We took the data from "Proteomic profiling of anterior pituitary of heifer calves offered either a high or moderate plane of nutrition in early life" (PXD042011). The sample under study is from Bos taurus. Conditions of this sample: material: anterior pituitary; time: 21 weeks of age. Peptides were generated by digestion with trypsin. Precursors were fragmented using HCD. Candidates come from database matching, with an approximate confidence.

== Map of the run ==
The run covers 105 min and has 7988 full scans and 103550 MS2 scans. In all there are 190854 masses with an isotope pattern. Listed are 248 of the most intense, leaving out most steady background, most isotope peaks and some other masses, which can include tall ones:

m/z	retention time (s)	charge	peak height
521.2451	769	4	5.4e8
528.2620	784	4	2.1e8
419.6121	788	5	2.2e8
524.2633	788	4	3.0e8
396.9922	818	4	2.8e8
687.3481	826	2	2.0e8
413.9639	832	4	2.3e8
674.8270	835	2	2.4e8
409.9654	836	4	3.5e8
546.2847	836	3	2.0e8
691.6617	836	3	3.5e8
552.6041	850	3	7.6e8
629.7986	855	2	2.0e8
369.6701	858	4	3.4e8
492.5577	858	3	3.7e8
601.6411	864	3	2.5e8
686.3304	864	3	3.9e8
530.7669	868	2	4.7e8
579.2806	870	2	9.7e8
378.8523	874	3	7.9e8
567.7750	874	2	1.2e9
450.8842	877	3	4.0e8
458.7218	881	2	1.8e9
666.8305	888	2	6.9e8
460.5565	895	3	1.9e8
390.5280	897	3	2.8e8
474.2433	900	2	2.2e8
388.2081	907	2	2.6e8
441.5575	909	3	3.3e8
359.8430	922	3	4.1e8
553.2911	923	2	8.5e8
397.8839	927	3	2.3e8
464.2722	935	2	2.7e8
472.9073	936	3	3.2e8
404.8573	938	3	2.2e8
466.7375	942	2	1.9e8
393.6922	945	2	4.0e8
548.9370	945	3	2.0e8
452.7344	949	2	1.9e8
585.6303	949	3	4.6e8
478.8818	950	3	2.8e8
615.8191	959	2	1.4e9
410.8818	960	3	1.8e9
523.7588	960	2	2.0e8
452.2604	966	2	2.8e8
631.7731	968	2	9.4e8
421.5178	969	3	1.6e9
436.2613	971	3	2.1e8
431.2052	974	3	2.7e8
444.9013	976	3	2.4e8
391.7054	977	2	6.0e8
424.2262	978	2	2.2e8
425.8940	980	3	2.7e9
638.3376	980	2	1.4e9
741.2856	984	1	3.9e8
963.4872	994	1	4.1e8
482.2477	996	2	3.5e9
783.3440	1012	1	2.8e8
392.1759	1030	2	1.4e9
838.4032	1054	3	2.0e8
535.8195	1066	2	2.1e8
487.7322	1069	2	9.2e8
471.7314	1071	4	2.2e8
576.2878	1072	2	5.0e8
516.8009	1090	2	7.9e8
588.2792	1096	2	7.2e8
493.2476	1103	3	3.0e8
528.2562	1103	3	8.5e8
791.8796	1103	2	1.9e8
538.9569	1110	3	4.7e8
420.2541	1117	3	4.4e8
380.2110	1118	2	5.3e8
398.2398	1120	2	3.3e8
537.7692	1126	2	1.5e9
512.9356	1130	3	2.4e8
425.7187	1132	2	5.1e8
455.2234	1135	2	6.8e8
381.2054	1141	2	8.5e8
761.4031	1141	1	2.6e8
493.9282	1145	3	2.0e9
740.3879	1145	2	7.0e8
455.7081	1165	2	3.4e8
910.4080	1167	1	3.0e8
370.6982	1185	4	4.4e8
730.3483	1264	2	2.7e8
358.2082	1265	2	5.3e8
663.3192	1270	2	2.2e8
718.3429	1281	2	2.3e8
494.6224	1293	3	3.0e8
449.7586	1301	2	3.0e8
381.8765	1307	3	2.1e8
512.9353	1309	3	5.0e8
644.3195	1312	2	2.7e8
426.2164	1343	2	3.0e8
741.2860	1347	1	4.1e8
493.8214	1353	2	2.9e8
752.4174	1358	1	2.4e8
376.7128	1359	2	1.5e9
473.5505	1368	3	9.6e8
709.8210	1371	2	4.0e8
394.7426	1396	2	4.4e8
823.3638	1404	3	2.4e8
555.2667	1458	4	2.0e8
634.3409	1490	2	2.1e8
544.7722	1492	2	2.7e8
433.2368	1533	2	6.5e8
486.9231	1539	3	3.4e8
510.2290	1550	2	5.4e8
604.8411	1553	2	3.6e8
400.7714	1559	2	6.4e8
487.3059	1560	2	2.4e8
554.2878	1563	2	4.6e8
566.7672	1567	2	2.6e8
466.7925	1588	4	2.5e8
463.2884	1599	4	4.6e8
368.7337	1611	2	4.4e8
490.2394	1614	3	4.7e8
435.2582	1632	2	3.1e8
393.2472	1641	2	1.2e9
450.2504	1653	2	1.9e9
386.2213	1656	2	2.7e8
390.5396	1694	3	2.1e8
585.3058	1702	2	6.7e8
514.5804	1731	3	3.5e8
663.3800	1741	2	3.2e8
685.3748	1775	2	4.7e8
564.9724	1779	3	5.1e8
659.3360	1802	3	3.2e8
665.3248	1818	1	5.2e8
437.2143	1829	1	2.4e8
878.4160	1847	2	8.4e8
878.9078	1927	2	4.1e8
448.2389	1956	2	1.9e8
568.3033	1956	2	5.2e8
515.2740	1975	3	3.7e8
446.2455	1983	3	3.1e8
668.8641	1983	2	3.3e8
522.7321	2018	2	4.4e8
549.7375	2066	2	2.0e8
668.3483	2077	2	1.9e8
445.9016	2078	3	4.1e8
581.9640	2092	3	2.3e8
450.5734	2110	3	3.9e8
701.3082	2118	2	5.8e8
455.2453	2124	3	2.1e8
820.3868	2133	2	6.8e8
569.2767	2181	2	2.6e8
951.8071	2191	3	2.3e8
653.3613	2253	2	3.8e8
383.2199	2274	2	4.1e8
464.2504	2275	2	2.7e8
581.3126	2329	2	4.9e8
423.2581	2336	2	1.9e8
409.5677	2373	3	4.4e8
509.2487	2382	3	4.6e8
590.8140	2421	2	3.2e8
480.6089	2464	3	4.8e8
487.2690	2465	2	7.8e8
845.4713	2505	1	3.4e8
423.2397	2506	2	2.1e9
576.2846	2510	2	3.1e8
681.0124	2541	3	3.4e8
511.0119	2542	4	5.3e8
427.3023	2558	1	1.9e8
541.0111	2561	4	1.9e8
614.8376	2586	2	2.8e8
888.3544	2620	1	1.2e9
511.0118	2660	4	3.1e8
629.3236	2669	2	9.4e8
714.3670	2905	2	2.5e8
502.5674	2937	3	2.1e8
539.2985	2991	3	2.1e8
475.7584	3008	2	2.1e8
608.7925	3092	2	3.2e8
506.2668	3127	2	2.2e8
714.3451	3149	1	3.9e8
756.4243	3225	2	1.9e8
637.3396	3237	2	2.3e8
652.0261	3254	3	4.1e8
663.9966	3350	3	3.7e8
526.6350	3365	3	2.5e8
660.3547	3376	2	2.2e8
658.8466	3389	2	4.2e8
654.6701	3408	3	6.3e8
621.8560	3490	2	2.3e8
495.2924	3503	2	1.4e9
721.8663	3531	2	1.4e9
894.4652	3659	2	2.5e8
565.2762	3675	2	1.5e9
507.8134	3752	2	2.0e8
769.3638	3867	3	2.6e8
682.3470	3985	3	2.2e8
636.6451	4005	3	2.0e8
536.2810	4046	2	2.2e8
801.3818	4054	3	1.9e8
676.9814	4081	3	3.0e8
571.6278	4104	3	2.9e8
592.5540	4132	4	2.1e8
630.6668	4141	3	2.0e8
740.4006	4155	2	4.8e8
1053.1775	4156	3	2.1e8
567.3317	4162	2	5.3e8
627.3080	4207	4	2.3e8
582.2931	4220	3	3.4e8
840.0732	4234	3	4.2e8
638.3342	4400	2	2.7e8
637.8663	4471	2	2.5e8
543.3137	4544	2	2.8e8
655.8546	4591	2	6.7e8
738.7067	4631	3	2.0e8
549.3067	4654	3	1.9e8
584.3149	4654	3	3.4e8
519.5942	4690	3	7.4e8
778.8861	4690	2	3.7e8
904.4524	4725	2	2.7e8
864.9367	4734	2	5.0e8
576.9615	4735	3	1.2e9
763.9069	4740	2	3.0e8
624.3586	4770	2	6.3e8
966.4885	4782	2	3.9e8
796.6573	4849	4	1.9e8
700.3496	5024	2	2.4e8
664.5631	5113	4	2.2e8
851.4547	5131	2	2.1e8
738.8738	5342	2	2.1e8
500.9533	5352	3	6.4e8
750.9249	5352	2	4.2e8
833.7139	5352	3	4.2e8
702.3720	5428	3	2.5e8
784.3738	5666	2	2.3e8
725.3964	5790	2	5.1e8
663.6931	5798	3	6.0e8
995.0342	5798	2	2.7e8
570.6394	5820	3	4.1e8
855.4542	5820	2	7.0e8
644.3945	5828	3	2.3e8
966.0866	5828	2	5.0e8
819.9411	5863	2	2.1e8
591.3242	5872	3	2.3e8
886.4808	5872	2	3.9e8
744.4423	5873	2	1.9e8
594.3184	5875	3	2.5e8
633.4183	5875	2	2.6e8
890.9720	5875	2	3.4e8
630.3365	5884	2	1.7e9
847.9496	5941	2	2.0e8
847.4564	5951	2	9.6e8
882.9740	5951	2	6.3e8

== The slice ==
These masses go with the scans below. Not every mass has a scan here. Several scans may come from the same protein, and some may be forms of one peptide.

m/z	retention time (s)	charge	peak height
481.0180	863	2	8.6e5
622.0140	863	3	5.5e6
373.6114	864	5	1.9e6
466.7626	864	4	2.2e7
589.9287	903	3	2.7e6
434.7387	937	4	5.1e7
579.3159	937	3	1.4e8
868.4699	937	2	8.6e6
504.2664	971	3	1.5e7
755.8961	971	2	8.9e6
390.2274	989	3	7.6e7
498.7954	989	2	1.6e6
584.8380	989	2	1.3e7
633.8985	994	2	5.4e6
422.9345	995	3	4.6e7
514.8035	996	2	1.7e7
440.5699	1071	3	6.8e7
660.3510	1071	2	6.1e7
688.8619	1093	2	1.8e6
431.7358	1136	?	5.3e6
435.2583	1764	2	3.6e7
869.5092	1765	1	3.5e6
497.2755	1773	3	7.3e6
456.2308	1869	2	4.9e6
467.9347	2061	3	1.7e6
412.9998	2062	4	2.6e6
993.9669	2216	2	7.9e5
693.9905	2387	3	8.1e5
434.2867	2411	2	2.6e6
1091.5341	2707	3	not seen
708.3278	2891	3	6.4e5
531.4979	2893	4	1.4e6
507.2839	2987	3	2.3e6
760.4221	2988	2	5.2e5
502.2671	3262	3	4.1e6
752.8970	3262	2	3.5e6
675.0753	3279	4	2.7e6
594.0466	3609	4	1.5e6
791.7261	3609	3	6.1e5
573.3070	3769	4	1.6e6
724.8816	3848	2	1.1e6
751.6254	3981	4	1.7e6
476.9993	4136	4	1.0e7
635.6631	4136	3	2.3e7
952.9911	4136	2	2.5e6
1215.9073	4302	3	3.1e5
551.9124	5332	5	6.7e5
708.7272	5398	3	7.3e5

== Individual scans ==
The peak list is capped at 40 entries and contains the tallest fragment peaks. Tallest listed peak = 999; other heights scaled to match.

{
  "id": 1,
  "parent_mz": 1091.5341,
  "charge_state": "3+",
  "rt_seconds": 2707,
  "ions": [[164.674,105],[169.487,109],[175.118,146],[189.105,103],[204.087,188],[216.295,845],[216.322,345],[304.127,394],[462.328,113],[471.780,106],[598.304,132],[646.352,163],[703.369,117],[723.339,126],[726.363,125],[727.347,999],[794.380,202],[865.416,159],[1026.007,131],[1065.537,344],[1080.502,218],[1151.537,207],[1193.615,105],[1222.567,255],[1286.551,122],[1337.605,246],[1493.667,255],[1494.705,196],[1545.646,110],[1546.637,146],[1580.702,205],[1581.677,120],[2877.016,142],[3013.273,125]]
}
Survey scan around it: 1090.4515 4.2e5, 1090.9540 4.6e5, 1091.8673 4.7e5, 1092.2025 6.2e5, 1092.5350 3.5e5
Marked peaks: y1 +R = 175.118, y5 = 723.339, y6 +A = 794.380, y7 +A = 865.416, y9 +NT = 1080.502, y10 +A = 1151.537, y11 +A = 1222.567, y12 +D = 1337.605, y28(2+) = 1494.705, b6 = 598.304, b7 +E = 727.347, b10 +PLQ = 1065.537, b13(2+) +KEE = 726.363, b19(2+) = 1026.007
Peptide candidates:
1. RQGGQAEPLQKEELQSGVDAANTAAQEYQR	90%

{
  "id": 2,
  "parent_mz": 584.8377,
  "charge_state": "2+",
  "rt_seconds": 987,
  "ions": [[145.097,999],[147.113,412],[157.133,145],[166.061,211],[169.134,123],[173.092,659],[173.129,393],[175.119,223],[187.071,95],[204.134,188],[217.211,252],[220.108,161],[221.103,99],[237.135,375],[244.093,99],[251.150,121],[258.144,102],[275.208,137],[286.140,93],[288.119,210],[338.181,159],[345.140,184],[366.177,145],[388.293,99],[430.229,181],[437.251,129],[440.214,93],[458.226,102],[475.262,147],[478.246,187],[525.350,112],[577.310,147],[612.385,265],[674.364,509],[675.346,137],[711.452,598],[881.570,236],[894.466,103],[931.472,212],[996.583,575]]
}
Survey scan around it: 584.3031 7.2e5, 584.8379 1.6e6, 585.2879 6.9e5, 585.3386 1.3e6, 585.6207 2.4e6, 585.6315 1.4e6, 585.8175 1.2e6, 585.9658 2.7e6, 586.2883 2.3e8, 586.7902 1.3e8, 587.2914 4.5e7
Marked peaks: y1 +K = 147.113, y2 +K = 275.208, y3 +L = 388.293, y4 +H = 525.350, y5 +S = 612.385, y6 +V = 711.452, y9 +DGI = 996.583, b2 +TA = 173.092, b3 +D = 288.119, b4 +G = 345.140, b5 +I = 458.226, b9 = 894.466, b5-H2O = 440.214, a2 = 145.097, a5 = 430.229, internal AD = 187.071, internal ADG = 244.093, internal HL = 251.150, internal DGI = 286.140, internal SHL = 338.181, internal IVSH = 437.251
Peptide candidates:
1. TADGIVSHLKK	99%

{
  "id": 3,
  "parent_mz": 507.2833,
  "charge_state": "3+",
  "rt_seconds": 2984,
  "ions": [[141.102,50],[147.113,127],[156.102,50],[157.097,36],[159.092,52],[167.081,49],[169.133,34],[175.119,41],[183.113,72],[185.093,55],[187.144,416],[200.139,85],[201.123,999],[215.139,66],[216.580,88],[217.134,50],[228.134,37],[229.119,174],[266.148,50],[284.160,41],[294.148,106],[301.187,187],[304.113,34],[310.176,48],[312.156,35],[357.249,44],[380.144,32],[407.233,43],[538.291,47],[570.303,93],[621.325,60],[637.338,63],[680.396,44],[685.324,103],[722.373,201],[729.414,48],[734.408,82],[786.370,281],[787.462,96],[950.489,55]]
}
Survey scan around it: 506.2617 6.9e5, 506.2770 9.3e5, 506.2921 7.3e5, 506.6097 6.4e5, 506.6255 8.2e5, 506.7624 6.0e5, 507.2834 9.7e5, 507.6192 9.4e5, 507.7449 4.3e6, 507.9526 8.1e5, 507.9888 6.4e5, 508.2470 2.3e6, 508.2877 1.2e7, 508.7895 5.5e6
Marked peaks: y1 +K = 147.113, y2 +Y = 310.176, y4 +DI = 538.291, y6 +PV = 734.408, y8 +TD = 950.489, b2 +TL = 215.139, b3-NH3 = 312.156, a2 = 187.144, a3 = 301.187
Peptide candidates:
1. TLNIKTDPVDIYK	99%

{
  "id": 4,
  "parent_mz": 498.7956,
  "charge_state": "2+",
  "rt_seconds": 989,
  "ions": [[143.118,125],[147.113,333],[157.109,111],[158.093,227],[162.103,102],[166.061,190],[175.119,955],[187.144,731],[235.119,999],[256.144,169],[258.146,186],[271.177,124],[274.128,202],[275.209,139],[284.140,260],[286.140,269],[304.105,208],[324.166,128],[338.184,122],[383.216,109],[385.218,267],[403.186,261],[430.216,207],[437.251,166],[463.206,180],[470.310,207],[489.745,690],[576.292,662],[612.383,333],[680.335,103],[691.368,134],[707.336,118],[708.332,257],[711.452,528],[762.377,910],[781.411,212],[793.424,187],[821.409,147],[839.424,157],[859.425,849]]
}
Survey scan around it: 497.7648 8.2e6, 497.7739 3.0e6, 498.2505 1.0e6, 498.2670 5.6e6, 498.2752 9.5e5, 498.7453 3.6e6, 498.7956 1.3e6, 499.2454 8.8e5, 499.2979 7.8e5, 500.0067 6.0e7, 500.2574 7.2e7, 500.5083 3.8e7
Compared with scan 2, this peptide measures about 172.08 Da lighter. The two peak together, so the shorter may have broken off the longer in the ion source. Shared peaks include scan 2's y1, y2, y5 and y6. Shifted by that mass: scan 2's b5 to 286.140 (b3 here).
Marked peaks: y1 +K = 147.113, y2 +K = 275.209, y5 +SHL = 612.383, y6 +V = 711.452, b3 +DGI = 286.140, a3 = 258.146
Peptide candidates:
1. DGIVSHLKK	60%

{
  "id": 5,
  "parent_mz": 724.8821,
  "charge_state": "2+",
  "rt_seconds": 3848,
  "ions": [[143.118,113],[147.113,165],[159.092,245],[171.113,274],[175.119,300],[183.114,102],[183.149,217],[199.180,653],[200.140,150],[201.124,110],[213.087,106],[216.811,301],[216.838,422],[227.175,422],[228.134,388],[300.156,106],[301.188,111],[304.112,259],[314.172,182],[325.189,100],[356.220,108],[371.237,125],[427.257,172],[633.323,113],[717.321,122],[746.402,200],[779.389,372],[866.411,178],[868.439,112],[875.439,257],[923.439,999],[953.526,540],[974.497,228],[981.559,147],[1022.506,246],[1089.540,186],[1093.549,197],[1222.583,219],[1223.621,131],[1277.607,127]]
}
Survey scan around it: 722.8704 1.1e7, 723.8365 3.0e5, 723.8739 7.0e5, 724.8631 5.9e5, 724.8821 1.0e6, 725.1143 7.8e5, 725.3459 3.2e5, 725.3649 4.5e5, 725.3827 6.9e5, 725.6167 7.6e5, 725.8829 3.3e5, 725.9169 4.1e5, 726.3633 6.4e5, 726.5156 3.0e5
Marked peaks: y1 +R = 175.119, y6 = 779.389, y7 +S = 866.411, y8 +G = 923.439, y9 +V = 1022.506, y10 +A = 1093.549, y11 +E = 1222.583, b2 +LL = 227.175, b3 +E = 356.220, b4 +A = 427.257, a2 = 199.180, internal AV-CO = 143.118, internal AV = 171.113, internal AVG = 228.134, internal EAV = 300.156, internal LEA = 314.172
Peptide candidates:
1. LLEAVGSPAC[+57.0215]YLR	99%

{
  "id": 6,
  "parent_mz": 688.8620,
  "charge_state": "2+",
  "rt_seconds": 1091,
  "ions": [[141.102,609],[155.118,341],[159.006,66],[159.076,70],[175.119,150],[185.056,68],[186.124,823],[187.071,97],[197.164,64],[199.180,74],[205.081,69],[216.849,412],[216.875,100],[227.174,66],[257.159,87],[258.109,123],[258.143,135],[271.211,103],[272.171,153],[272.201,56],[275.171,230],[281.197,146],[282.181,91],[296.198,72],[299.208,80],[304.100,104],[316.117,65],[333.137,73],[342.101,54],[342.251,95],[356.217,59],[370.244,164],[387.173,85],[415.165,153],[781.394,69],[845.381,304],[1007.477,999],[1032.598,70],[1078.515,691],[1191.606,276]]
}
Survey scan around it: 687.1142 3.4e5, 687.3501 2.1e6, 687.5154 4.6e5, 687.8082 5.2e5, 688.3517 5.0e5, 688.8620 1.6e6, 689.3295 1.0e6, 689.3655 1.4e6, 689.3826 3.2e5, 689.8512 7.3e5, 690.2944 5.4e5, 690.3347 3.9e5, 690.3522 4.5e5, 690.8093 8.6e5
Marked peaks: y1 +R = 175.119, y7 = 781.394, y9 +PE = 1007.477, y10 +A = 1078.515, y11 +L = 1191.606, b2 +K[+57.0215]L = 299.208, b3 +A = 370.244, b2-H2O = 281.197, b2-NH3 = 282.181, a2 = 271.211, a3 = 342.251
Peptide candidates:
1. K[+57.0215]LAPEYEAAATR	35%
2. [+57.0215]-KLAPEYEAAATR	5%
The fragments leave the site open.

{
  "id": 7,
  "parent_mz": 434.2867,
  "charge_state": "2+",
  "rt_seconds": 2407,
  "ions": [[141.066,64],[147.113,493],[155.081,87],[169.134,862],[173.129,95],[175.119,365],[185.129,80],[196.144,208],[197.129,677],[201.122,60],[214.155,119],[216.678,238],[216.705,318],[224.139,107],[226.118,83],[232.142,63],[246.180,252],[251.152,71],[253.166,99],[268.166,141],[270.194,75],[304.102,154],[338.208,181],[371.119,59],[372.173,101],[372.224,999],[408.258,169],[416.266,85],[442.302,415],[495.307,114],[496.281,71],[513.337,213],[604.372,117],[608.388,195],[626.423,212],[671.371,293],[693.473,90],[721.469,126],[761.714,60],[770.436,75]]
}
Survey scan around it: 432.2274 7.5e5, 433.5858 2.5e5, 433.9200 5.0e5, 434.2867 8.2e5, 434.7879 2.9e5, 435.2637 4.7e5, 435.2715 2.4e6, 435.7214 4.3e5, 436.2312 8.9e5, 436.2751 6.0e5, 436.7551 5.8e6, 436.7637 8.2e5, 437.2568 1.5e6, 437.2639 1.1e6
Marked peaks: y1 +K = 147.113, y2 +V = 246.180, y4 +PV = 442.302, y5 +A = 513.337, y6 +L = 626.423, b7 = 721.469, b2-H2O = 224.139, b3-NH3 = 338.208, b4-H2O = 408.258, a2 = 214.155, internal APV = 268.166
Peptide candidates:
1. QILAPVVK	45%
2. QLLAPVVK	45%
I/L variants: identical fragment masses.

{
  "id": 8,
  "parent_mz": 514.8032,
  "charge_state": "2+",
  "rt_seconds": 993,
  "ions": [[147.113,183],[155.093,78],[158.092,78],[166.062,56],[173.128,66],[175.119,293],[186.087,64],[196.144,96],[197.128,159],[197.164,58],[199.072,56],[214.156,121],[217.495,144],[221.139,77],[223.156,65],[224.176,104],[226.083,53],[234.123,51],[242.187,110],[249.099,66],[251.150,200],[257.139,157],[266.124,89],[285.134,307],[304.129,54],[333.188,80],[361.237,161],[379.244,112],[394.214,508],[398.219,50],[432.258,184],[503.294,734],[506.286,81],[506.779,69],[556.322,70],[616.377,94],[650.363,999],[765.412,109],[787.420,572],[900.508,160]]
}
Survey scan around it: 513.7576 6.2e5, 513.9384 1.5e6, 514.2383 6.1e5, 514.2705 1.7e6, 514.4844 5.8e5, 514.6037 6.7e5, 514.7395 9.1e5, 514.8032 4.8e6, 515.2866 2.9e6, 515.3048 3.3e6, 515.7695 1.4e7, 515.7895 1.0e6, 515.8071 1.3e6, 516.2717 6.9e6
Marked peaks: y1 +R = 175.119, y3 +AS = 333.188, y4 +V = 432.258, y5 +A = 503.294, y6 +F = 650.363, y7 +H = 787.420, y7(2+) = 394.214, y8 +L = 900.508, b2 +KL = 242.187, b3 +H = 379.244, y1-NH3 = 158.092, b2-H2O = 224.176, b3-H2O = 361.237, p-NH3(2+) = 506.286, internal LH-CO = 223.156, internal LH = 251.150, internal HF-CO = 257.139, internal HF = 285.134, internal LHF = 398.219
Peptide candidates:
1. KLHFAVASR	99%

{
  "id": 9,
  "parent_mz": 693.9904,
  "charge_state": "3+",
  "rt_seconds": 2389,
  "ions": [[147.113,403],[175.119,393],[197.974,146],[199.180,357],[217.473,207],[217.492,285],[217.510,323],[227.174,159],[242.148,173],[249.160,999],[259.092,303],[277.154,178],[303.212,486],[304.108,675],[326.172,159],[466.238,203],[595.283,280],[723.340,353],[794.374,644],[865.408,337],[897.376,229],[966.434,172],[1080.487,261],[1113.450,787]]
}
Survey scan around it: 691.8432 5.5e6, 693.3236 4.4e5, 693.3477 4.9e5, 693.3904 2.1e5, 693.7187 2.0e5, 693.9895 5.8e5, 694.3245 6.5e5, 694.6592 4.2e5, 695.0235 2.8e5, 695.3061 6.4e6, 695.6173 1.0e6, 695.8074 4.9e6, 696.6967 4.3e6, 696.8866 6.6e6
Against scan 1, the neutral mass is about 1192.63 Da lighter. Recurring here: scan 1's y1, y5, y6, y7 and y9.
Marked peaks: y1 +R = 175.119, y3 +YQ = 466.238, y4 +E = 595.283, y5 +Q = 723.340, y6 +A = 794.374, y7 +A = 865.408, y9 +NT = 1080.487, b2 +EE = 259.092
Peptide candidates:
1. EELQSGVDAANTAAQEYQR	90%

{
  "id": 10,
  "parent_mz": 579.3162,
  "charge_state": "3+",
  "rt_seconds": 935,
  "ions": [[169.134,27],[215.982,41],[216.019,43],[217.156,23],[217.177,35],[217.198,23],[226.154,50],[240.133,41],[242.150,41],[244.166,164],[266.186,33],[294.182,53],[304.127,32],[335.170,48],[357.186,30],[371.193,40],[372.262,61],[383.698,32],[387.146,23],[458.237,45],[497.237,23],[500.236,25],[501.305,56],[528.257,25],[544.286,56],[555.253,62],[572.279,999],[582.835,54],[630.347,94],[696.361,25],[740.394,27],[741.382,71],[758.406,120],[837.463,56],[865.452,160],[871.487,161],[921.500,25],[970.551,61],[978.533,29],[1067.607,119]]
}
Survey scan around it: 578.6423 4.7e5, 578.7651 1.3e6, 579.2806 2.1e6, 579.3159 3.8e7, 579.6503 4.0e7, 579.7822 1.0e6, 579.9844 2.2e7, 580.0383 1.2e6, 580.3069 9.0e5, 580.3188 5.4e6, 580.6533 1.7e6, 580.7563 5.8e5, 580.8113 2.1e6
Marked peaks: y2 +PK = 244.166, y3 +K = 372.262, y4 +E = 501.305, y5 +E = 630.347, y6 +Q = 758.406, y7 +I = 871.487, y8 +V = 970.551, y9 +P = 1067.607, y10(2+) +P = 582.835, b3 +REA = 357.186, b4 +T = 458.237, b5 +N = 572.279, b6(2+) +P = 335.170, b7(2+) +P = 383.698, b8 +V = 865.452, b9 +I = 978.533, y2-H2O = 226.154, y4-H2O(2+) = 242.150, y6-H2O = 740.394, y6-NH3 = 741.382, y6-NH3(2+) = 371.193, b5-NH3 = 555.253, a5 = 544.286, a8 = 837.463, internal PPV = 294.182, internal IQEE = 500.236, internal PVIQEE = 696.361
Peptide candidates:
1. REATNPPVIQEEKPK	99%

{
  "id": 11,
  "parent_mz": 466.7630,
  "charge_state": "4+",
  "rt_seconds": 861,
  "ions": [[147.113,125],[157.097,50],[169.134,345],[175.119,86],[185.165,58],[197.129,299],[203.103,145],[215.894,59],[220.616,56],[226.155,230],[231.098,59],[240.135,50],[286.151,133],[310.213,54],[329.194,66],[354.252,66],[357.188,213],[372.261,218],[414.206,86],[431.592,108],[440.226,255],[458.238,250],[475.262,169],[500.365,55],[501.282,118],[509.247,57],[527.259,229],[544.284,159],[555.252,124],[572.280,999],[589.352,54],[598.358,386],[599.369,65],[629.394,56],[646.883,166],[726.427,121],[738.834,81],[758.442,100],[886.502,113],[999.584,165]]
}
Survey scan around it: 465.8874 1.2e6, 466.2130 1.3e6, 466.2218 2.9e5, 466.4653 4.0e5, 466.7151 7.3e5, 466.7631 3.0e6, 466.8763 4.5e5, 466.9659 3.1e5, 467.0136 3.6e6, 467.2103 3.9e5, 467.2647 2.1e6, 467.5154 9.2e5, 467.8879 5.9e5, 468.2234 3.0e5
Relative to scan 10, this peptide measures about 128.10 Da heavier. The peaks in common include scan 10's b3, b4 and b5. Moved by the same mass: scan 10's y2 to 372.261 (y3 here), y4 to 629.394 (y5 here), y5 to 758.442 (y6 here), y6 to 886.502 (y7 here), y7 to 999.584 (y8 here).
Marked peaks: y1 +K = 147.113, y3 +PK = 372.261, y5 +EK = 629.394, y6 +E = 758.442, y7 +Q = 886.502, y8 +I = 999.584, y10(2+) +PV = 598.358, y11(2+) +P = 646.883, y11(3+) = 431.592, b2 +RE = 286.151, b3 +A = 357.188, b4 +T = 458.238, b5 +N = 572.280, y3-H2O = 354.252, y10-H2O(2+) = 589.352, b4-H2O = 440.226, b4-H2O(2+) = 220.616, b5-NH3 = 555.252, a3 = 329.194, a5 = 544.284, internal PV-CO = 169.134, internal PV = 197.129, internal KP = 226.155, internal PVI = 310.213
Peptide candidates:
1. REATNPPVIQEEKPKK	99%

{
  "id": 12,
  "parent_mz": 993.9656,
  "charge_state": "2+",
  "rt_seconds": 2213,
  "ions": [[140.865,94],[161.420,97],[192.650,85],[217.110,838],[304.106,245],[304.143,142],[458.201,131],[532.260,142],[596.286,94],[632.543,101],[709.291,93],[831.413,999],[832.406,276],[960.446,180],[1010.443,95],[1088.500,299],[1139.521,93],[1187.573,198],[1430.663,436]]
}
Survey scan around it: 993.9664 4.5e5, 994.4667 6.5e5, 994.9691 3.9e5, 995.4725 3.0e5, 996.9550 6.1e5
Marked peaks: y4 = 532.260, y7 +PTT = 831.413, y8 +E = 960.446, y9 +Q = 1088.500, y10 +V = 1187.573, y13 +GDA = 1430.663, b7 = 458.201, b9-H2O = 596.286, b13-NH3 = 1010.443
Peptide candidates:
1. AASGGGGVGDAVQEPTTGNWR	90%

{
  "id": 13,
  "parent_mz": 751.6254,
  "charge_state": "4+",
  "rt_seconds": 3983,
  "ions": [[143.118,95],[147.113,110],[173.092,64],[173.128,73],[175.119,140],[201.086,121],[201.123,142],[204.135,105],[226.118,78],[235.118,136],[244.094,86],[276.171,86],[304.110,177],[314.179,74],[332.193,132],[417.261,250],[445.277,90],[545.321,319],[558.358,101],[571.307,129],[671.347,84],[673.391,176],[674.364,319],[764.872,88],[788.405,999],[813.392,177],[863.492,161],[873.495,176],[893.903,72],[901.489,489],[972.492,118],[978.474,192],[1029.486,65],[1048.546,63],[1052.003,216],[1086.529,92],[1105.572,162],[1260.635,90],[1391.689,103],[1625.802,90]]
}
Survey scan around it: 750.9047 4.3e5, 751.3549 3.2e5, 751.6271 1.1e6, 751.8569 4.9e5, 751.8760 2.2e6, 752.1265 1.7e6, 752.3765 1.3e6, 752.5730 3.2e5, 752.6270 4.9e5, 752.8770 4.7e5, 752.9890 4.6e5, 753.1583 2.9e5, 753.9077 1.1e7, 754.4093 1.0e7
Marked peaks: y1 +K = 147.113, y2 +G = 204.135, y3 +Q = 332.193, y4 +L = 445.277, y5 +L = 558.358, y6 +D = 673.391, y11 = 1260.635, y12 +M = 1391.689, y13(2+) +H = 764.872, y14 +P = 1625.802, y14(2+) = 813.392, y17(2+) +GIC[+57.0215] = 978.474, y18(2+) +F = 1052.003, b3 +RFI = 417.261, b4 +Q = 545.321, b5 +E = 674.364, b6 +N = 788.405, b7 +I = 901.489, b8 +F = 1048.546, b9 +G = 1105.572, y10-H2O(2+) = 571.307, a7 = 873.495, internal PH = 235.118, internal EN = 244.094
Peptide candidates:
1. RFIQENIFGIC[+57.0215]PHMTEDNKDLLQGK	99%

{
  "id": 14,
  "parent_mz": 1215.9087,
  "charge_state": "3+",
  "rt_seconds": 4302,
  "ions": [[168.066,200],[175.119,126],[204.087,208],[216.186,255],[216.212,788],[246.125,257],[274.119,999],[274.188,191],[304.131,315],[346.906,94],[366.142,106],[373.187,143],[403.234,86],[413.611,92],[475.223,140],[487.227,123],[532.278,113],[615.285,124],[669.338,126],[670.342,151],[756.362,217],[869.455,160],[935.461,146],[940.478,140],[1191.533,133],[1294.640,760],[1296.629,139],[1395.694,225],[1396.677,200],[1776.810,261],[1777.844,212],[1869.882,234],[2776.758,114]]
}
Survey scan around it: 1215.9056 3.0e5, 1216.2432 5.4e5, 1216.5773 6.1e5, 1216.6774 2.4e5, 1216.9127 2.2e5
Marked peaks: y1 +R = 175.119, y2 +V = 274.188, y3 +E = 403.234, y4 +E = 532.278, y5 +H = 669.338, y6 +S = 756.362, y7 +L = 869.455, y8 +A = 940.478, y11 +PEQ = 1294.640, y12 +T = 1395.694, y16 = 1869.882, y16(2+) = 935.461, b2 +SW = 274.119, b3 +V = 373.187, b4 +N = 487.227, b5 +Q = 615.285, b10 = 1191.533, b16 = 1776.810, a2 = 246.125, internal PYDV = 475.223
Peptide candidates:
1. SWVNQMESQTGEASKLPYDVTPEQALSHEEVR	99%

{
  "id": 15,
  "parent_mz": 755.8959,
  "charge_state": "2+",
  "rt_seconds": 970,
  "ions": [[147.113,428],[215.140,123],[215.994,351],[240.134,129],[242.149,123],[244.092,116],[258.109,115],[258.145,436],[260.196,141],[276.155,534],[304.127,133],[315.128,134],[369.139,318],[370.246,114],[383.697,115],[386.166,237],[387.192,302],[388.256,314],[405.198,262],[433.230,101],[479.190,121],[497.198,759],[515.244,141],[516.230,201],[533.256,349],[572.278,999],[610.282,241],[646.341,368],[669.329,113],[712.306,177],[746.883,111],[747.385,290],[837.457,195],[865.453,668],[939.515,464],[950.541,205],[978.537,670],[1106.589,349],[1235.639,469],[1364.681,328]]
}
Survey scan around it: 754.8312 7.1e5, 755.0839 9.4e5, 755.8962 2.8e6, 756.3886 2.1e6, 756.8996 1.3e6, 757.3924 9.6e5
Relative to scan 10, this peptide measures about 225.15 Da lighter. The peaks in common include that scan's b5, b7(2+), b8 and b9. Moved by the same mass: scan 10's y3 to 147.113 (y1 here), y4 to 276.155 (y2 here), y5 to 405.198 (y3 here), y6 to 533.256 (y4 here), y7 to 646.341 (y5 here).
Marked peaks: y1 +K = 147.113, y2 +E = 276.155, y3 +E = 405.198, y4 +Q = 533.256, y5 +I = 646.341, y8 +PPV = 939.515, b5 = 572.278, b6 +P = 669.329, b7(2+) +P = 383.697, b8 +V = 865.453, b8(2+) = 433.230, b9 +I = 978.537, b10 +Q = 1106.589, b11 +E = 1235.639, b12 +E = 1364.681, y2-H2O = 258.145, y3-H2O = 387.192, y4-H2O = 515.244, y4-NH3 = 516.230, a8 = 837.457, a9 = 950.541, p-NH3(2+) = 747.385, internal IQ = 242.149, internal QE = 258.109
Peptide candidates:
1. REATNPPVIQEEK	99%

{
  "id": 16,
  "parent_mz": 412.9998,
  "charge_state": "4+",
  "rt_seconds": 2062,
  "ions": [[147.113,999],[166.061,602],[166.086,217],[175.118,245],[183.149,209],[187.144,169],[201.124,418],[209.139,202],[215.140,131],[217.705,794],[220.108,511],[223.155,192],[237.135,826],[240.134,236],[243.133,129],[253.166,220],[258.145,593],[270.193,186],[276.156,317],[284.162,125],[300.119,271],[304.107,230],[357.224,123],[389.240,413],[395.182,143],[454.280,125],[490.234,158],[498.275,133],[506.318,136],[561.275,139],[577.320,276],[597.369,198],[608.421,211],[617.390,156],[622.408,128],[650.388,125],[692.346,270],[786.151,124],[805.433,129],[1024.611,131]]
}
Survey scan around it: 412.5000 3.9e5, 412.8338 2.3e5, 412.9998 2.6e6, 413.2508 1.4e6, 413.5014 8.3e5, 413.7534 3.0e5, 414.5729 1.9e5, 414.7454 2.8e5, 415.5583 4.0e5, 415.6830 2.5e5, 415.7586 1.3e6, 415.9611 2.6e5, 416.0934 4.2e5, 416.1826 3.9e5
Marked peaks: y1 +K = 147.113, y2 +E = 276.156, y3 +L = 389.240, y5 +ST = 577.320, y6 +D = 692.346, y7 +L = 805.433, y11(2+) = 650.388, b2 +VH = 237.135, b4 +LR = 506.318, y2-H2O = 258.145, a2 = 209.139
Peptide candidates:
1. VHLRPLKLDSTLEK	99%

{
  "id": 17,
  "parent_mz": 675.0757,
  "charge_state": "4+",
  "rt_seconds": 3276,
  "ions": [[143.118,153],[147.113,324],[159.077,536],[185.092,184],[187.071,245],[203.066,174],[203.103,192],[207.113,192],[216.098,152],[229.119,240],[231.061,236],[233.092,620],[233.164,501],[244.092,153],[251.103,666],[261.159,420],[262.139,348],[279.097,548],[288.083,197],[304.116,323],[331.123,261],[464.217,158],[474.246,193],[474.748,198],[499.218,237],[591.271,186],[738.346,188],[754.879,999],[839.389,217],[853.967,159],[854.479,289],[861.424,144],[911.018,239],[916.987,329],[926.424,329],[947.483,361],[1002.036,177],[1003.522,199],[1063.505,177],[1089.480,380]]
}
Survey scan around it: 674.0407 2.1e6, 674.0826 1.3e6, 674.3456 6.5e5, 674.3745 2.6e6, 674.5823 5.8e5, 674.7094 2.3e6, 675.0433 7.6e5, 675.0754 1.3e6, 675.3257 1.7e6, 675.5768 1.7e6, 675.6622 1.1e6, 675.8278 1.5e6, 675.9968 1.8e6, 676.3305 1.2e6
Marked peaks: y1 +K = 147.113, y2 +D = 262.139, y15(2+) = 916.987, y17(2+) +GI = 1002.036, b2 +YD = 279.097, a2 = 251.103, internal GEG = 244.092, internal DDG = 288.083
Peptide candidates:
1. YDDDGEGITLFRPSHLTNKFEDK	60%

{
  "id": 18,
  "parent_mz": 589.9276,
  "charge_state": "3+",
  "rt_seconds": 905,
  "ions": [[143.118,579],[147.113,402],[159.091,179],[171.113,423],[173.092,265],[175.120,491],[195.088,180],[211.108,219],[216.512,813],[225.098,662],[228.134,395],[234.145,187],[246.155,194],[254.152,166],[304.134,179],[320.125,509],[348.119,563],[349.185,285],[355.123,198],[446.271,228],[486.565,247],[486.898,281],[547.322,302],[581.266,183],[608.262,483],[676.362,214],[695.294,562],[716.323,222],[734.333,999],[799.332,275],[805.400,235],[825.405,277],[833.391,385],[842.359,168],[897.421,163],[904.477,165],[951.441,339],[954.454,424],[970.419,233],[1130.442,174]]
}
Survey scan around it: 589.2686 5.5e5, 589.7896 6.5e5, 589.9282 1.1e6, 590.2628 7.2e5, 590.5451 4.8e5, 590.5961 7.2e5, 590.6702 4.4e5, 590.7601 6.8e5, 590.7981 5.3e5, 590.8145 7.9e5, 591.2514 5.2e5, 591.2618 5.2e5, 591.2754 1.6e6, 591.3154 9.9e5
Marked peaks: y1 +R = 175.120, y3 +SS = 349.185, y6 +GSD = 608.262, y7 +S = 695.294, y8 +F = 842.359, y10 +GA = 970.419, y11 +C[+57.0215] = 1130.442, y16(2+) = 799.332, b2 +VA = 171.113, b3-H2O = 254.152, a2 = 143.118
Peptide candidates:
1. VATATGHC[+57.0215]GAFSGSDSSR	90%

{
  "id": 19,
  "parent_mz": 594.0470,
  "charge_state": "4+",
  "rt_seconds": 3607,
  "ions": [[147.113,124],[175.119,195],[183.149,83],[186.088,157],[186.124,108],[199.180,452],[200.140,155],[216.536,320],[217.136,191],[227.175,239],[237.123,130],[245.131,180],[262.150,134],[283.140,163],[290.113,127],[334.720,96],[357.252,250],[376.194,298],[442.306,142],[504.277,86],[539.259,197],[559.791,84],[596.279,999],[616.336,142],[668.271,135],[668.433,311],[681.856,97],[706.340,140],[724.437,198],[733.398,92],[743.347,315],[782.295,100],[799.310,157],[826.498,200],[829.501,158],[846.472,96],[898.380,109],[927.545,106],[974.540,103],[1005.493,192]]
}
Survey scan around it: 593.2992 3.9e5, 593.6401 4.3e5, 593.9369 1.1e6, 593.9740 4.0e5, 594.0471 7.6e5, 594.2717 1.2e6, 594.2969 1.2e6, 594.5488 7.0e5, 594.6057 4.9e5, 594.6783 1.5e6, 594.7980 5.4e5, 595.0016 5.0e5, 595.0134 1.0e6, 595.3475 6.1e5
Marked peaks: y1 +R = 175.119, y2 +S = 262.150, y4 +LE = 504.277, y6 +SD = 706.340, y9 +GNK = 1005.493, y10(2+) +I = 559.791, y11(2+) +L = 616.336, y12(2+) +M = 681.856, b6 = 668.271, b7 +M = 799.310, b8 +V = 898.380, b7-NH3 = 782.295
Peptide candidates:
1. QHSNSNMVIMLIGNKSDLESR	99%

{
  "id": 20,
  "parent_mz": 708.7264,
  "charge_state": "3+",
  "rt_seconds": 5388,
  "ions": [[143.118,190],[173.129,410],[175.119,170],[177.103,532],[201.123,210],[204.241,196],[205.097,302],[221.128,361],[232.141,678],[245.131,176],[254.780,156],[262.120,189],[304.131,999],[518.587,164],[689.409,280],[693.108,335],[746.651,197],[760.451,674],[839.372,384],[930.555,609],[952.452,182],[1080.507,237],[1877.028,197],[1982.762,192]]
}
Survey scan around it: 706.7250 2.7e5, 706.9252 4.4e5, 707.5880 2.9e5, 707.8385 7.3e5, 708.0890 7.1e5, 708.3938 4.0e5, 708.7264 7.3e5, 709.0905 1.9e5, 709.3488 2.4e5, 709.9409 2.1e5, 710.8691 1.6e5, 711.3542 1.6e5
Marked peaks: y6 = 689.409, y7 +A = 760.451, y9 +GL = 930.555, b2 +SL = 201.123, b8 = 839.372, b9 +L = 952.452, b10 +Q = 1080.507, a2 = 173.129
Peptide candidates:
1. SLGNHC[+57.0215]GLLQLGLATVQTLK isolated at M+1	90%

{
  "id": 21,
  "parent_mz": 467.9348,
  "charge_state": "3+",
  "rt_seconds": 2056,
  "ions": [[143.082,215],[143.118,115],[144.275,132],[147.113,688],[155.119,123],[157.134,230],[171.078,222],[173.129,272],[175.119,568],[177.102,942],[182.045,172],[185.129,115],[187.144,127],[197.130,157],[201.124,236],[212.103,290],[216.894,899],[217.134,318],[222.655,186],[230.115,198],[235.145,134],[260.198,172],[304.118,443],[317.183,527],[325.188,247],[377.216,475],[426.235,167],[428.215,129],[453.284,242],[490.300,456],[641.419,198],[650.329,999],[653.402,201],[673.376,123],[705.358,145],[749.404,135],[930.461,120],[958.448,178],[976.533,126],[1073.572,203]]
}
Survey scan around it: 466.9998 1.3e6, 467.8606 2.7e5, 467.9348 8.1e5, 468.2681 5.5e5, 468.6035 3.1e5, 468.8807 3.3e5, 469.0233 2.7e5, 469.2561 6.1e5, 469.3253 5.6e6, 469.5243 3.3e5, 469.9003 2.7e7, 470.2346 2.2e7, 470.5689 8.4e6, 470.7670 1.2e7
Marked peaks: y1 +R = 175.119, y3 +TT = 377.216, y4 +L = 490.300, y5 +C[+57.0215] = 650.329, y6 +V = 749.404, y9 +GGL = 976.533, y10 +P = 1073.572, b2 +VT = 201.124, b7 = 653.402, a2 = 173.129, internal PGG = 212.103, internal PGGL = 325.188
Peptide candidates:
1. VTKPGGLVC[+57.0215]LTTR	99%

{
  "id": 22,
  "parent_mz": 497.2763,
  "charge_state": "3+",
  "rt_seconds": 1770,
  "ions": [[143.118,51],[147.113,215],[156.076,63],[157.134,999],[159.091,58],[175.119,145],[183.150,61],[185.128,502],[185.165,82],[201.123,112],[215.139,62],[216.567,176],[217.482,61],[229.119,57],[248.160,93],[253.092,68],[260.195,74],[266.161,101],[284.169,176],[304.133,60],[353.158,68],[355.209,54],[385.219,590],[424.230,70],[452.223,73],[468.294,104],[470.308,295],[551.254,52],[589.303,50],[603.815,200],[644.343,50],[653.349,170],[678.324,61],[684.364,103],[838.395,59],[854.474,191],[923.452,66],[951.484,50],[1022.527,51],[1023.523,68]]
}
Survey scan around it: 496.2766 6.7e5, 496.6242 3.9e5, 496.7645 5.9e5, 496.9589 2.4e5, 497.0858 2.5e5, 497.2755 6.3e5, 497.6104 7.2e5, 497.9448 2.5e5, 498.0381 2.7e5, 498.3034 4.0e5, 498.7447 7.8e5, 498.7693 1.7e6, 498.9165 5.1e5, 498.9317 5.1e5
Marked peaks: y1 +K = 147.113, y2 +H = 284.169, y3 +A = 355.209, y4 +L = 468.294, y6 +TD = 684.364, y8 +GI = 854.474, y12(2+) = 603.815, y13(2+) +V = 653.349, b2 +AL = 185.128, b11 = 1022.527, y2-H2O = 266.161, y13-H2O(2+) = 644.343, a2 = 157.134, internal DL-CO = 201.123, internal IT = 215.139, internal DL = 229.119, internal GASH = 353.158
Peptide candidates:
1. ALVGASHGITDLAHK	99%

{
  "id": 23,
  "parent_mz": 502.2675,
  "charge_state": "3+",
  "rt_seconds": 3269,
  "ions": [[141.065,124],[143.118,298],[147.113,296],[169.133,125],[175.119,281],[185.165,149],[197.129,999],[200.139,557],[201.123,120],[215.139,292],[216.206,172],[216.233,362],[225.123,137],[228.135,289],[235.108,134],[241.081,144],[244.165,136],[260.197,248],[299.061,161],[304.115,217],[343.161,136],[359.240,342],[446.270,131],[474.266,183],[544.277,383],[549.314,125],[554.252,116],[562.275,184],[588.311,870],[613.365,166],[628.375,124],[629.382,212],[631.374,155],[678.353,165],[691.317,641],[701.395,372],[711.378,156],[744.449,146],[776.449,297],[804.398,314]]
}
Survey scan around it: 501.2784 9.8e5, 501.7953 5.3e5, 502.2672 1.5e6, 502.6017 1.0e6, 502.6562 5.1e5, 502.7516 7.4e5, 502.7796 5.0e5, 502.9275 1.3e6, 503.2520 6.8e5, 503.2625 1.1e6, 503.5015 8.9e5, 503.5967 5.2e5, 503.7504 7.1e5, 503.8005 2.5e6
Marked peaks: y1 +R = 175.119, y3 +IA = 359.240, y4 +D = 474.266, y5 +N = 588.311, y6 +I = 701.395, b4 = 562.275, b5 +E = 691.317, b6 +L = 804.398, internal IND = 343.161
Peptide candidates:
1. NRYQELINDIAR	99%

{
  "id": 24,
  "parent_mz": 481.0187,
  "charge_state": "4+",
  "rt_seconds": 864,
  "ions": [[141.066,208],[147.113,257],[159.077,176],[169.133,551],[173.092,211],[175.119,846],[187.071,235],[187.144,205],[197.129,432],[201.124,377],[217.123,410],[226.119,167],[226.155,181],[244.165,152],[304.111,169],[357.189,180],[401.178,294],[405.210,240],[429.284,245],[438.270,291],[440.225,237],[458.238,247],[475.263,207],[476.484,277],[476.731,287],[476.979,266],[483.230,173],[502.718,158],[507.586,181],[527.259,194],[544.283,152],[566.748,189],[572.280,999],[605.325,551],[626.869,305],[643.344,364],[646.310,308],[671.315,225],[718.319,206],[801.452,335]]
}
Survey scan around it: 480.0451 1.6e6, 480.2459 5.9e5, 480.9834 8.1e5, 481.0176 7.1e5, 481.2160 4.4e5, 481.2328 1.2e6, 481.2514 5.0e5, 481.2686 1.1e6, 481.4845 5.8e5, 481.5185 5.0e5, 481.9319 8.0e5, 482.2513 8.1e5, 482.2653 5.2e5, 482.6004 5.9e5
Marked peaks: y1 +K = 147.113, y3 +PK[+57.0215] = 429.284, y10(2+) = 626.869, b3 +REA = 357.189, b4 +T = 458.238, b5 +N = 572.280, b4-H2O = 440.225, a5 = 544.283, internal PVIQ = 438.270
Peptide candidates:
1. REATNPPVIQEEKPK[+57.0215]K	35%

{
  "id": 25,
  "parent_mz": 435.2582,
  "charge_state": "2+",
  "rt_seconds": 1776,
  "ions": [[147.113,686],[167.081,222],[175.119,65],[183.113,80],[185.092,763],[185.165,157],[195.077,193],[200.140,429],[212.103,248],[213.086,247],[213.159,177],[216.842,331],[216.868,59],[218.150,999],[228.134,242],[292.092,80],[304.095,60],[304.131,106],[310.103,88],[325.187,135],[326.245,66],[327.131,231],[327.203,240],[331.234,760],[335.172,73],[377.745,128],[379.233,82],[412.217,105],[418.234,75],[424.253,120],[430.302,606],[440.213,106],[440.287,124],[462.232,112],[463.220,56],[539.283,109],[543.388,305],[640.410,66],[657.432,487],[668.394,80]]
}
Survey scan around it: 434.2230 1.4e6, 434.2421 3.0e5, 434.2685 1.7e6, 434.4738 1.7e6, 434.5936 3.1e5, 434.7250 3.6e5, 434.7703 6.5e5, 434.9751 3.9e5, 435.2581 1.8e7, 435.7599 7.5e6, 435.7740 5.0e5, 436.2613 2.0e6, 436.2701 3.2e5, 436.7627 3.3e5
Marked peaks: y1 +K = 147.113, y2 +A = 218.150, y3 +I = 331.234, y4 +V = 430.302, y5 +I = 543.388, y6 +N = 657.432, y7(2+) +P = 377.745, b2 +DP = 213.086, b3 +N = 327.131, b4 +I = 440.213, b5 +V = 539.283, y2-H2O = 200.140, y6-NH3 = 640.410, b2-H2O = 195.077, b3-NH3 = 310.103, a2 = 185.092, a4 = 412.217, internal IV-CO = 185.165, internal PN = 212.103, internal IV = 213.159, internal NI = 228.134, internal PNI = 325.187, internal IVI = 326.245, internal NIV = 327.203, internal PNIV = 424.253, internal NIVI = 440.287
Peptide candidates:
1. DPNIVIAK	99%

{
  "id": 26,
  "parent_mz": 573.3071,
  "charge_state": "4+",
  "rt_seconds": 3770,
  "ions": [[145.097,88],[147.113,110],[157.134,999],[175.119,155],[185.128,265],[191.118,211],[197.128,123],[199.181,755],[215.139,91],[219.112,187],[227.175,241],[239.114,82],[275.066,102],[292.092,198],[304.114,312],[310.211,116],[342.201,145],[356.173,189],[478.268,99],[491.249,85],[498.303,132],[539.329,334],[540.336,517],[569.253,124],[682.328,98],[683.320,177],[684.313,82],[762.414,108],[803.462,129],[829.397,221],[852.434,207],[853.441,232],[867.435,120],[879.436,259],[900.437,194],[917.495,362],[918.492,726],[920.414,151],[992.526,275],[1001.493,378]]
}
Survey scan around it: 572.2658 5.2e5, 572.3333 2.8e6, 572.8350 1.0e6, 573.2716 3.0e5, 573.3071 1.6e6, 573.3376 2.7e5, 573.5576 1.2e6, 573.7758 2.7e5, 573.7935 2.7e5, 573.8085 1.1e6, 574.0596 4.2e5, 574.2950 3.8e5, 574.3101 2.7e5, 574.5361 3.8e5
Marked peaks: y1 +K = 147.113, y4 +HTL = 498.303, y7 +SED = 829.397, y8 +A = 900.437, y9 +T = 1001.493, b2 +AL = 185.128, b8 = 867.435, a2 = 157.134, internal PVL = 310.211, internal AFH = 356.173
Peptide candidates:
1. ALAFHPTEPVLITASEDHTLK	90%

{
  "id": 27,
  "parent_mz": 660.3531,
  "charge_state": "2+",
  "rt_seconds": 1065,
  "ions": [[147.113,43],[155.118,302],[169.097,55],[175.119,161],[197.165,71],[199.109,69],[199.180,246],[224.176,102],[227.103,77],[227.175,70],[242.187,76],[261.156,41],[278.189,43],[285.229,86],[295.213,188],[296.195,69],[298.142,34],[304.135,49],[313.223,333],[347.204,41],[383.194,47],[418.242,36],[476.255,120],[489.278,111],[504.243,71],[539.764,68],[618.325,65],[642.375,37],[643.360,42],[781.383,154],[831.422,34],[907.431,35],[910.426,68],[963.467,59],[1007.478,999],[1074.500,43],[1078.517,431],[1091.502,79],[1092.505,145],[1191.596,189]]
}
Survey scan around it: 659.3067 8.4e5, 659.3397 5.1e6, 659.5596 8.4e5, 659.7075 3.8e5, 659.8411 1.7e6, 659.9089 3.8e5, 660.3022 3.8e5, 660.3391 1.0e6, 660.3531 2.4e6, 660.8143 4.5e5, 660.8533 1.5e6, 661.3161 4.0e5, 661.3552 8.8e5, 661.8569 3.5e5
Marked peaks: y1 +R = 175.119, y3 +AT = 347.204, y4 +A = 418.242, y5 +A = 489.278, y6 +E = 618.325, y7 +Y = 781.383, y8 +E = 910.426, y9 +P = 1007.478, y9(2+) = 504.243, y10 +A = 1078.517, y10(2+) = 539.764, y11 +L = 1191.596, b2 +KL = 242.187, b3 +A = 313.223, b7 = 831.422, b2-H2O = 224.176, b3-H2O = 295.213, b3-NH3 = 296.195, a3 = 285.229, internal AP = 169.097, internal PE-CO = 199.109, internal PE = 227.103, internal APE = 298.142
Peptide candidates:
1. KLAPEYEAAATR	99%

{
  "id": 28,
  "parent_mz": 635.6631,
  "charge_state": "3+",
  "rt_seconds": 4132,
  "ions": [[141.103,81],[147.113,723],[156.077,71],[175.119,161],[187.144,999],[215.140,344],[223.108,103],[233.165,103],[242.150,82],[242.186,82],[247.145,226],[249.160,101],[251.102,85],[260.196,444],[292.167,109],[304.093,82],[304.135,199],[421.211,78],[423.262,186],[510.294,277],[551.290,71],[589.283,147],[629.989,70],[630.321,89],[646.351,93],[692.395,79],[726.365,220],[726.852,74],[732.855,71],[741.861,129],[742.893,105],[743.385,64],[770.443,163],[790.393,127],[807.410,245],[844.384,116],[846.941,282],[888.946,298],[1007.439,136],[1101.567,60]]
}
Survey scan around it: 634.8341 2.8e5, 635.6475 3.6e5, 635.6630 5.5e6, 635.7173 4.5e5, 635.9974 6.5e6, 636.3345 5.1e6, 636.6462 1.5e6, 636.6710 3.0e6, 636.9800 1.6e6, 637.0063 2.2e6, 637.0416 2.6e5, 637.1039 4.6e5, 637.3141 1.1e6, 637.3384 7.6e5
Marked peaks: y1 +K = 147.113, y2 +L = 260.196, y3 +Y = 423.262, y4 +S = 510.294, y6 +FI = 770.443, y13(2+) = 742.893, y14(2+) +E = 807.410, y15(2+) +Y = 888.946, b2 +KY = 292.167, b3 +E = 421.211, b13(2+) = 741.861, y2-H2O = 242.186, b13-H2O(2+) = 732.855, p-NH3(3+) = 629.989, internal SY-CO = 223.108, internal SY = 251.102, p-NH3(3+) iso1 = 630.321
Peptide candidates:
1. KYEGGRELSDFISYLK	99%

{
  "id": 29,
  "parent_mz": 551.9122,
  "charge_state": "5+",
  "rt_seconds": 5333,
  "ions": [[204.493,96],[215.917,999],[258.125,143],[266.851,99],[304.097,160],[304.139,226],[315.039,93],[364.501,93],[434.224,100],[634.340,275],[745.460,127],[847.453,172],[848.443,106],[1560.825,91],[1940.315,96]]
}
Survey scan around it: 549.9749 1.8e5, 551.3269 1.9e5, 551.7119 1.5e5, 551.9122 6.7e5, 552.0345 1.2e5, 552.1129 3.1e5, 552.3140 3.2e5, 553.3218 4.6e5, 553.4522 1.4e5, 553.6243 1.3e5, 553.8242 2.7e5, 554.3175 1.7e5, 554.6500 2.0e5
Marked peaks: y4 = 434.224, y6 +TV = 634.340, y9 +GGV = 847.453
Peptide candidates:
1. VSRPHPSDHPLLILFVVGGVTVSEAK isolated at M+1	60%

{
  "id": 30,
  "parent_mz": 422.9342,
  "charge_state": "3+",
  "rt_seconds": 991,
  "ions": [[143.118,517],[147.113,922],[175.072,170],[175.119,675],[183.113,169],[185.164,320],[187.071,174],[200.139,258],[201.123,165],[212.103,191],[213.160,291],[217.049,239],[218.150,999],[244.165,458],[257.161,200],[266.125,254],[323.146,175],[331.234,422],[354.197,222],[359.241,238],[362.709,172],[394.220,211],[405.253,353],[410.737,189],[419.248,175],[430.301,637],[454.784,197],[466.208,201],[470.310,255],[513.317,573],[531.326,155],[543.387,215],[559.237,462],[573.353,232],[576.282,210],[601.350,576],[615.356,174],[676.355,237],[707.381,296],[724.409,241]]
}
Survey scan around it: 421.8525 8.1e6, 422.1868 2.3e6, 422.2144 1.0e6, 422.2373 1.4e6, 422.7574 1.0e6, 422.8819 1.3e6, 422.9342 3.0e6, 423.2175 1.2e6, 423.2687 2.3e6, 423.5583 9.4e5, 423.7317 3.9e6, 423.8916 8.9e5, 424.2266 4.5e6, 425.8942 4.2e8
Relative to scan 25, this peptide measures about 397.28 Da heavier. Recurring here: that scan's y1, y2, y3, y4 and y5. Moved by the same mass: that scan's b3 to 724.409 (b6 here).
Marked peaks: y1 +K = 147.113, y2 +A = 218.150, y3 +I = 331.234, y4 +V = 430.301, y5 +I = 543.387, b4 = 513.317, b4(2+) = 257.161, b6 +PN = 724.409, b6(2+) = 362.709, b7(2+) +I = 419.248, y2-H2O = 200.139, y2-NH3 = 201.123, b6-NH3 = 707.381, b6-NH3(2+) = 354.197, b7-NH3(2+) = 410.737, internal IV-CO = 185.164, internal PN = 212.103, internal IV = 213.160
Peptide candidates:
1. LRKDPNIVIAK	99%

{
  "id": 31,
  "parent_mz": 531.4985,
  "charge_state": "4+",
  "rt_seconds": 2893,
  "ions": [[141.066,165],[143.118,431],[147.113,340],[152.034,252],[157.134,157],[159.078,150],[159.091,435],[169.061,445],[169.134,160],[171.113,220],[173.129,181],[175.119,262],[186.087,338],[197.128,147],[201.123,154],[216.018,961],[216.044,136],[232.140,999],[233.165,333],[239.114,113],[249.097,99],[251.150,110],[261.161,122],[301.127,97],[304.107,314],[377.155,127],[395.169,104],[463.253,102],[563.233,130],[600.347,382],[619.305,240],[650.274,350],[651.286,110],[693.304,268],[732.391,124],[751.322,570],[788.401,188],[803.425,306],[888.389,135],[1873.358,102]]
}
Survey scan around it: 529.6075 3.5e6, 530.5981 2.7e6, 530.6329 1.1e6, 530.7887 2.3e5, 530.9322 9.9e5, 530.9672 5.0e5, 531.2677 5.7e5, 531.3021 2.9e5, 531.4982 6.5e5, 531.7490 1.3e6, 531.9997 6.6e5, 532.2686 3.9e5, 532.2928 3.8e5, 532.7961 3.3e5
Marked peaks: y1 +R = 175.119, y2 +G = 232.140, y6 = 650.274, y7 +T = 751.322, y8 +H = 888.389, b2 +GQ = 186.087, b2-NH3 = 169.061, internal EQH-H2O = 377.155, internal EQH = 395.169, Imm-W = 159.091
Peptide candidates:
1. GQEQHWWIGLHTSESDGR	90%

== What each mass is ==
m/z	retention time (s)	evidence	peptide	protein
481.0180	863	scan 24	REATNPPVIQEEKPK[+57.0215]K (only a guess)	PDIA3, if the peptide is right
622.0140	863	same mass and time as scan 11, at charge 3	REATNPPVIQEEKPKK	PDIA3
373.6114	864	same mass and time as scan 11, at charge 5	REATNPPVIQEEKPKK	PDIA3
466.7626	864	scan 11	REATNPPVIQEEKPKK	PDIA3
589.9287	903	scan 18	VATATGHC[+57.0215]GAFSGSDSSR	FAM120A
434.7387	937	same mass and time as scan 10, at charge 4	REATNPPVIQEEKPK	PDIA3
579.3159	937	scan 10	REATNPPVIQEEKPK	PDIA3
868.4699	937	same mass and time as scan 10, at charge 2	REATNPPVIQEEKPK	PDIA3
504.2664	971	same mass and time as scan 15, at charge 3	REATNPPVIQEEK	PDIA3
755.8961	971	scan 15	REATNPPVIQEEK	PDIA3
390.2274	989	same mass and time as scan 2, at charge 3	TADGIVSHLKK	PDIA3
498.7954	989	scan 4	DGIVSHLKK (uncertain)	PDIA3, if the peptide is right
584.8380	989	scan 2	TADGIVSHLKK	PDIA3
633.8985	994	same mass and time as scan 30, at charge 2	LRKDPNIVIAK	PDIA3
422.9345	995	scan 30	LRKDPNIVIAK	PDIA3
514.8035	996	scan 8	KLHFAVASR	PDIA3
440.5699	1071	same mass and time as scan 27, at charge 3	KLAPEYEAAATR	PDIA3
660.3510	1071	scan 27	KLAPEYEAAATR	PDIA3
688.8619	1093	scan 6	K[+57.0215]LAPEYEAAATR (only a guess)	PDIA3, if the peptide is right
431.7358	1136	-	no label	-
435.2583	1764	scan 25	DPNIVIAK	PDIA3
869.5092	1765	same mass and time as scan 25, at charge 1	DPNIVIAK	PDIA3
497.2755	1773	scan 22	ALVGASHGITDLAHK	METTL27
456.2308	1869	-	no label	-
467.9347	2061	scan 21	VTKPGGLVC[+57.0215]LTTR	METTL27
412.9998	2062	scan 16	VHLRPLKLDSTLEK	AFG3L2
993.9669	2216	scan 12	AASGGGGVGDAVQEPTTGNWR	DNM1L
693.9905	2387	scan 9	EELQSGVDAANTAAQEYQR	IQGAP1
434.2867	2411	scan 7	QILAPVVK (I or L uncertain)	IQGAP1
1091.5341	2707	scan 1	RQGGQAEPLQKEELQSGVDAANTAAQEYQR	IQGAP1
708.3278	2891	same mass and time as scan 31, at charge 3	GQEQHWWIGLHTSESDGR	MRC2
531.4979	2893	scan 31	GQEQHWWIGLHTSESDGR	MRC2
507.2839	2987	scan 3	TLNIKTDPVDIYK	IQGAP1
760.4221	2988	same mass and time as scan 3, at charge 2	TLNIKTDPVDIYK	IQGAP1
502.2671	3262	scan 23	NRYQELINDIAR	IQGAP1
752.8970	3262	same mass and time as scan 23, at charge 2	NRYQELINDIAR	IQGAP1
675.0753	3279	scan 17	YDDDGEGITLFRPSHLTNKFEDK (uncertain)	PDIA3, if the peptide is right
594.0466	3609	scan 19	QHSNSNMVIMLIGNKSDLESR	RAB2A
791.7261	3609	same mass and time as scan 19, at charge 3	QHSNSNMVIMLIGNKSDLESR	RAB2A
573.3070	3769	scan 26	ALAFHPTEPVLITASEDHTLK	STRN
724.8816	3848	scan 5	LLEAVGSPAC[+57.0215]YLR	SCFD2
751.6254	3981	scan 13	RFIQENIFGIC[+57.0215]PHMTEDNKDLLQGK	PDIA3
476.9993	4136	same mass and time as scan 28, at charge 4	KYEGGRELSDFISYLK	PDIA3
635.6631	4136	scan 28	KYEGGRELSDFISYLK	PDIA3
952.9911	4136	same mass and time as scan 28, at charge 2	KYEGGRELSDFISYLK	PDIA3
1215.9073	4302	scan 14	SWVNQMESQTGEASKLPYDVTPEQALSHEEVR	IQGAP1
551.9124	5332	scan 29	VSRPHPSDHPLLILFVVGGVTVSEAK isolated at M+1 (uncertain)	SCFD2, if the peptide is right
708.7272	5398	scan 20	SLGNHC[+57.0215]GLLQLGLATVQTLK isolated at M+1	SCFD2

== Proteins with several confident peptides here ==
- Scans 1, 3, 7, 9, 14 and 23: 6 peptides of Ras GTPase-activating-like protein IQGAP1 (IQGAP1, A0A3Q1MIB0). These scans cover residues 358-387, 1070-1077, 1084-1128 and 1476-1487 of its 1657 residues.
- Scans 2, 8, 10, 11, 13, 15, 25, 27, 28 and 30: 10 peptides of Protein disulfide-isomerase A3 (PDIA3, P38657). These scans cover residues 62-73, 120-130, 234-258, 296-304, 423-433 and 466-497 of its 505 residues. Scans 4, 6, 17 and 24 may belong here too.
- Scans 5 and 20: 2 peptides of Sec1 family domain containing 2 (SCFD2, A0AAA9SE28). These scans cover residues 45-57 and 399-418 of its 740 residues. Scan 29 may belong here too.
- Scans 21 and 22: 2 peptides of Methyltransferase like 27 (METTL27, A0A3Q1LLI2). These scans cover residues 12-26 and 167-179 of its 257 residues.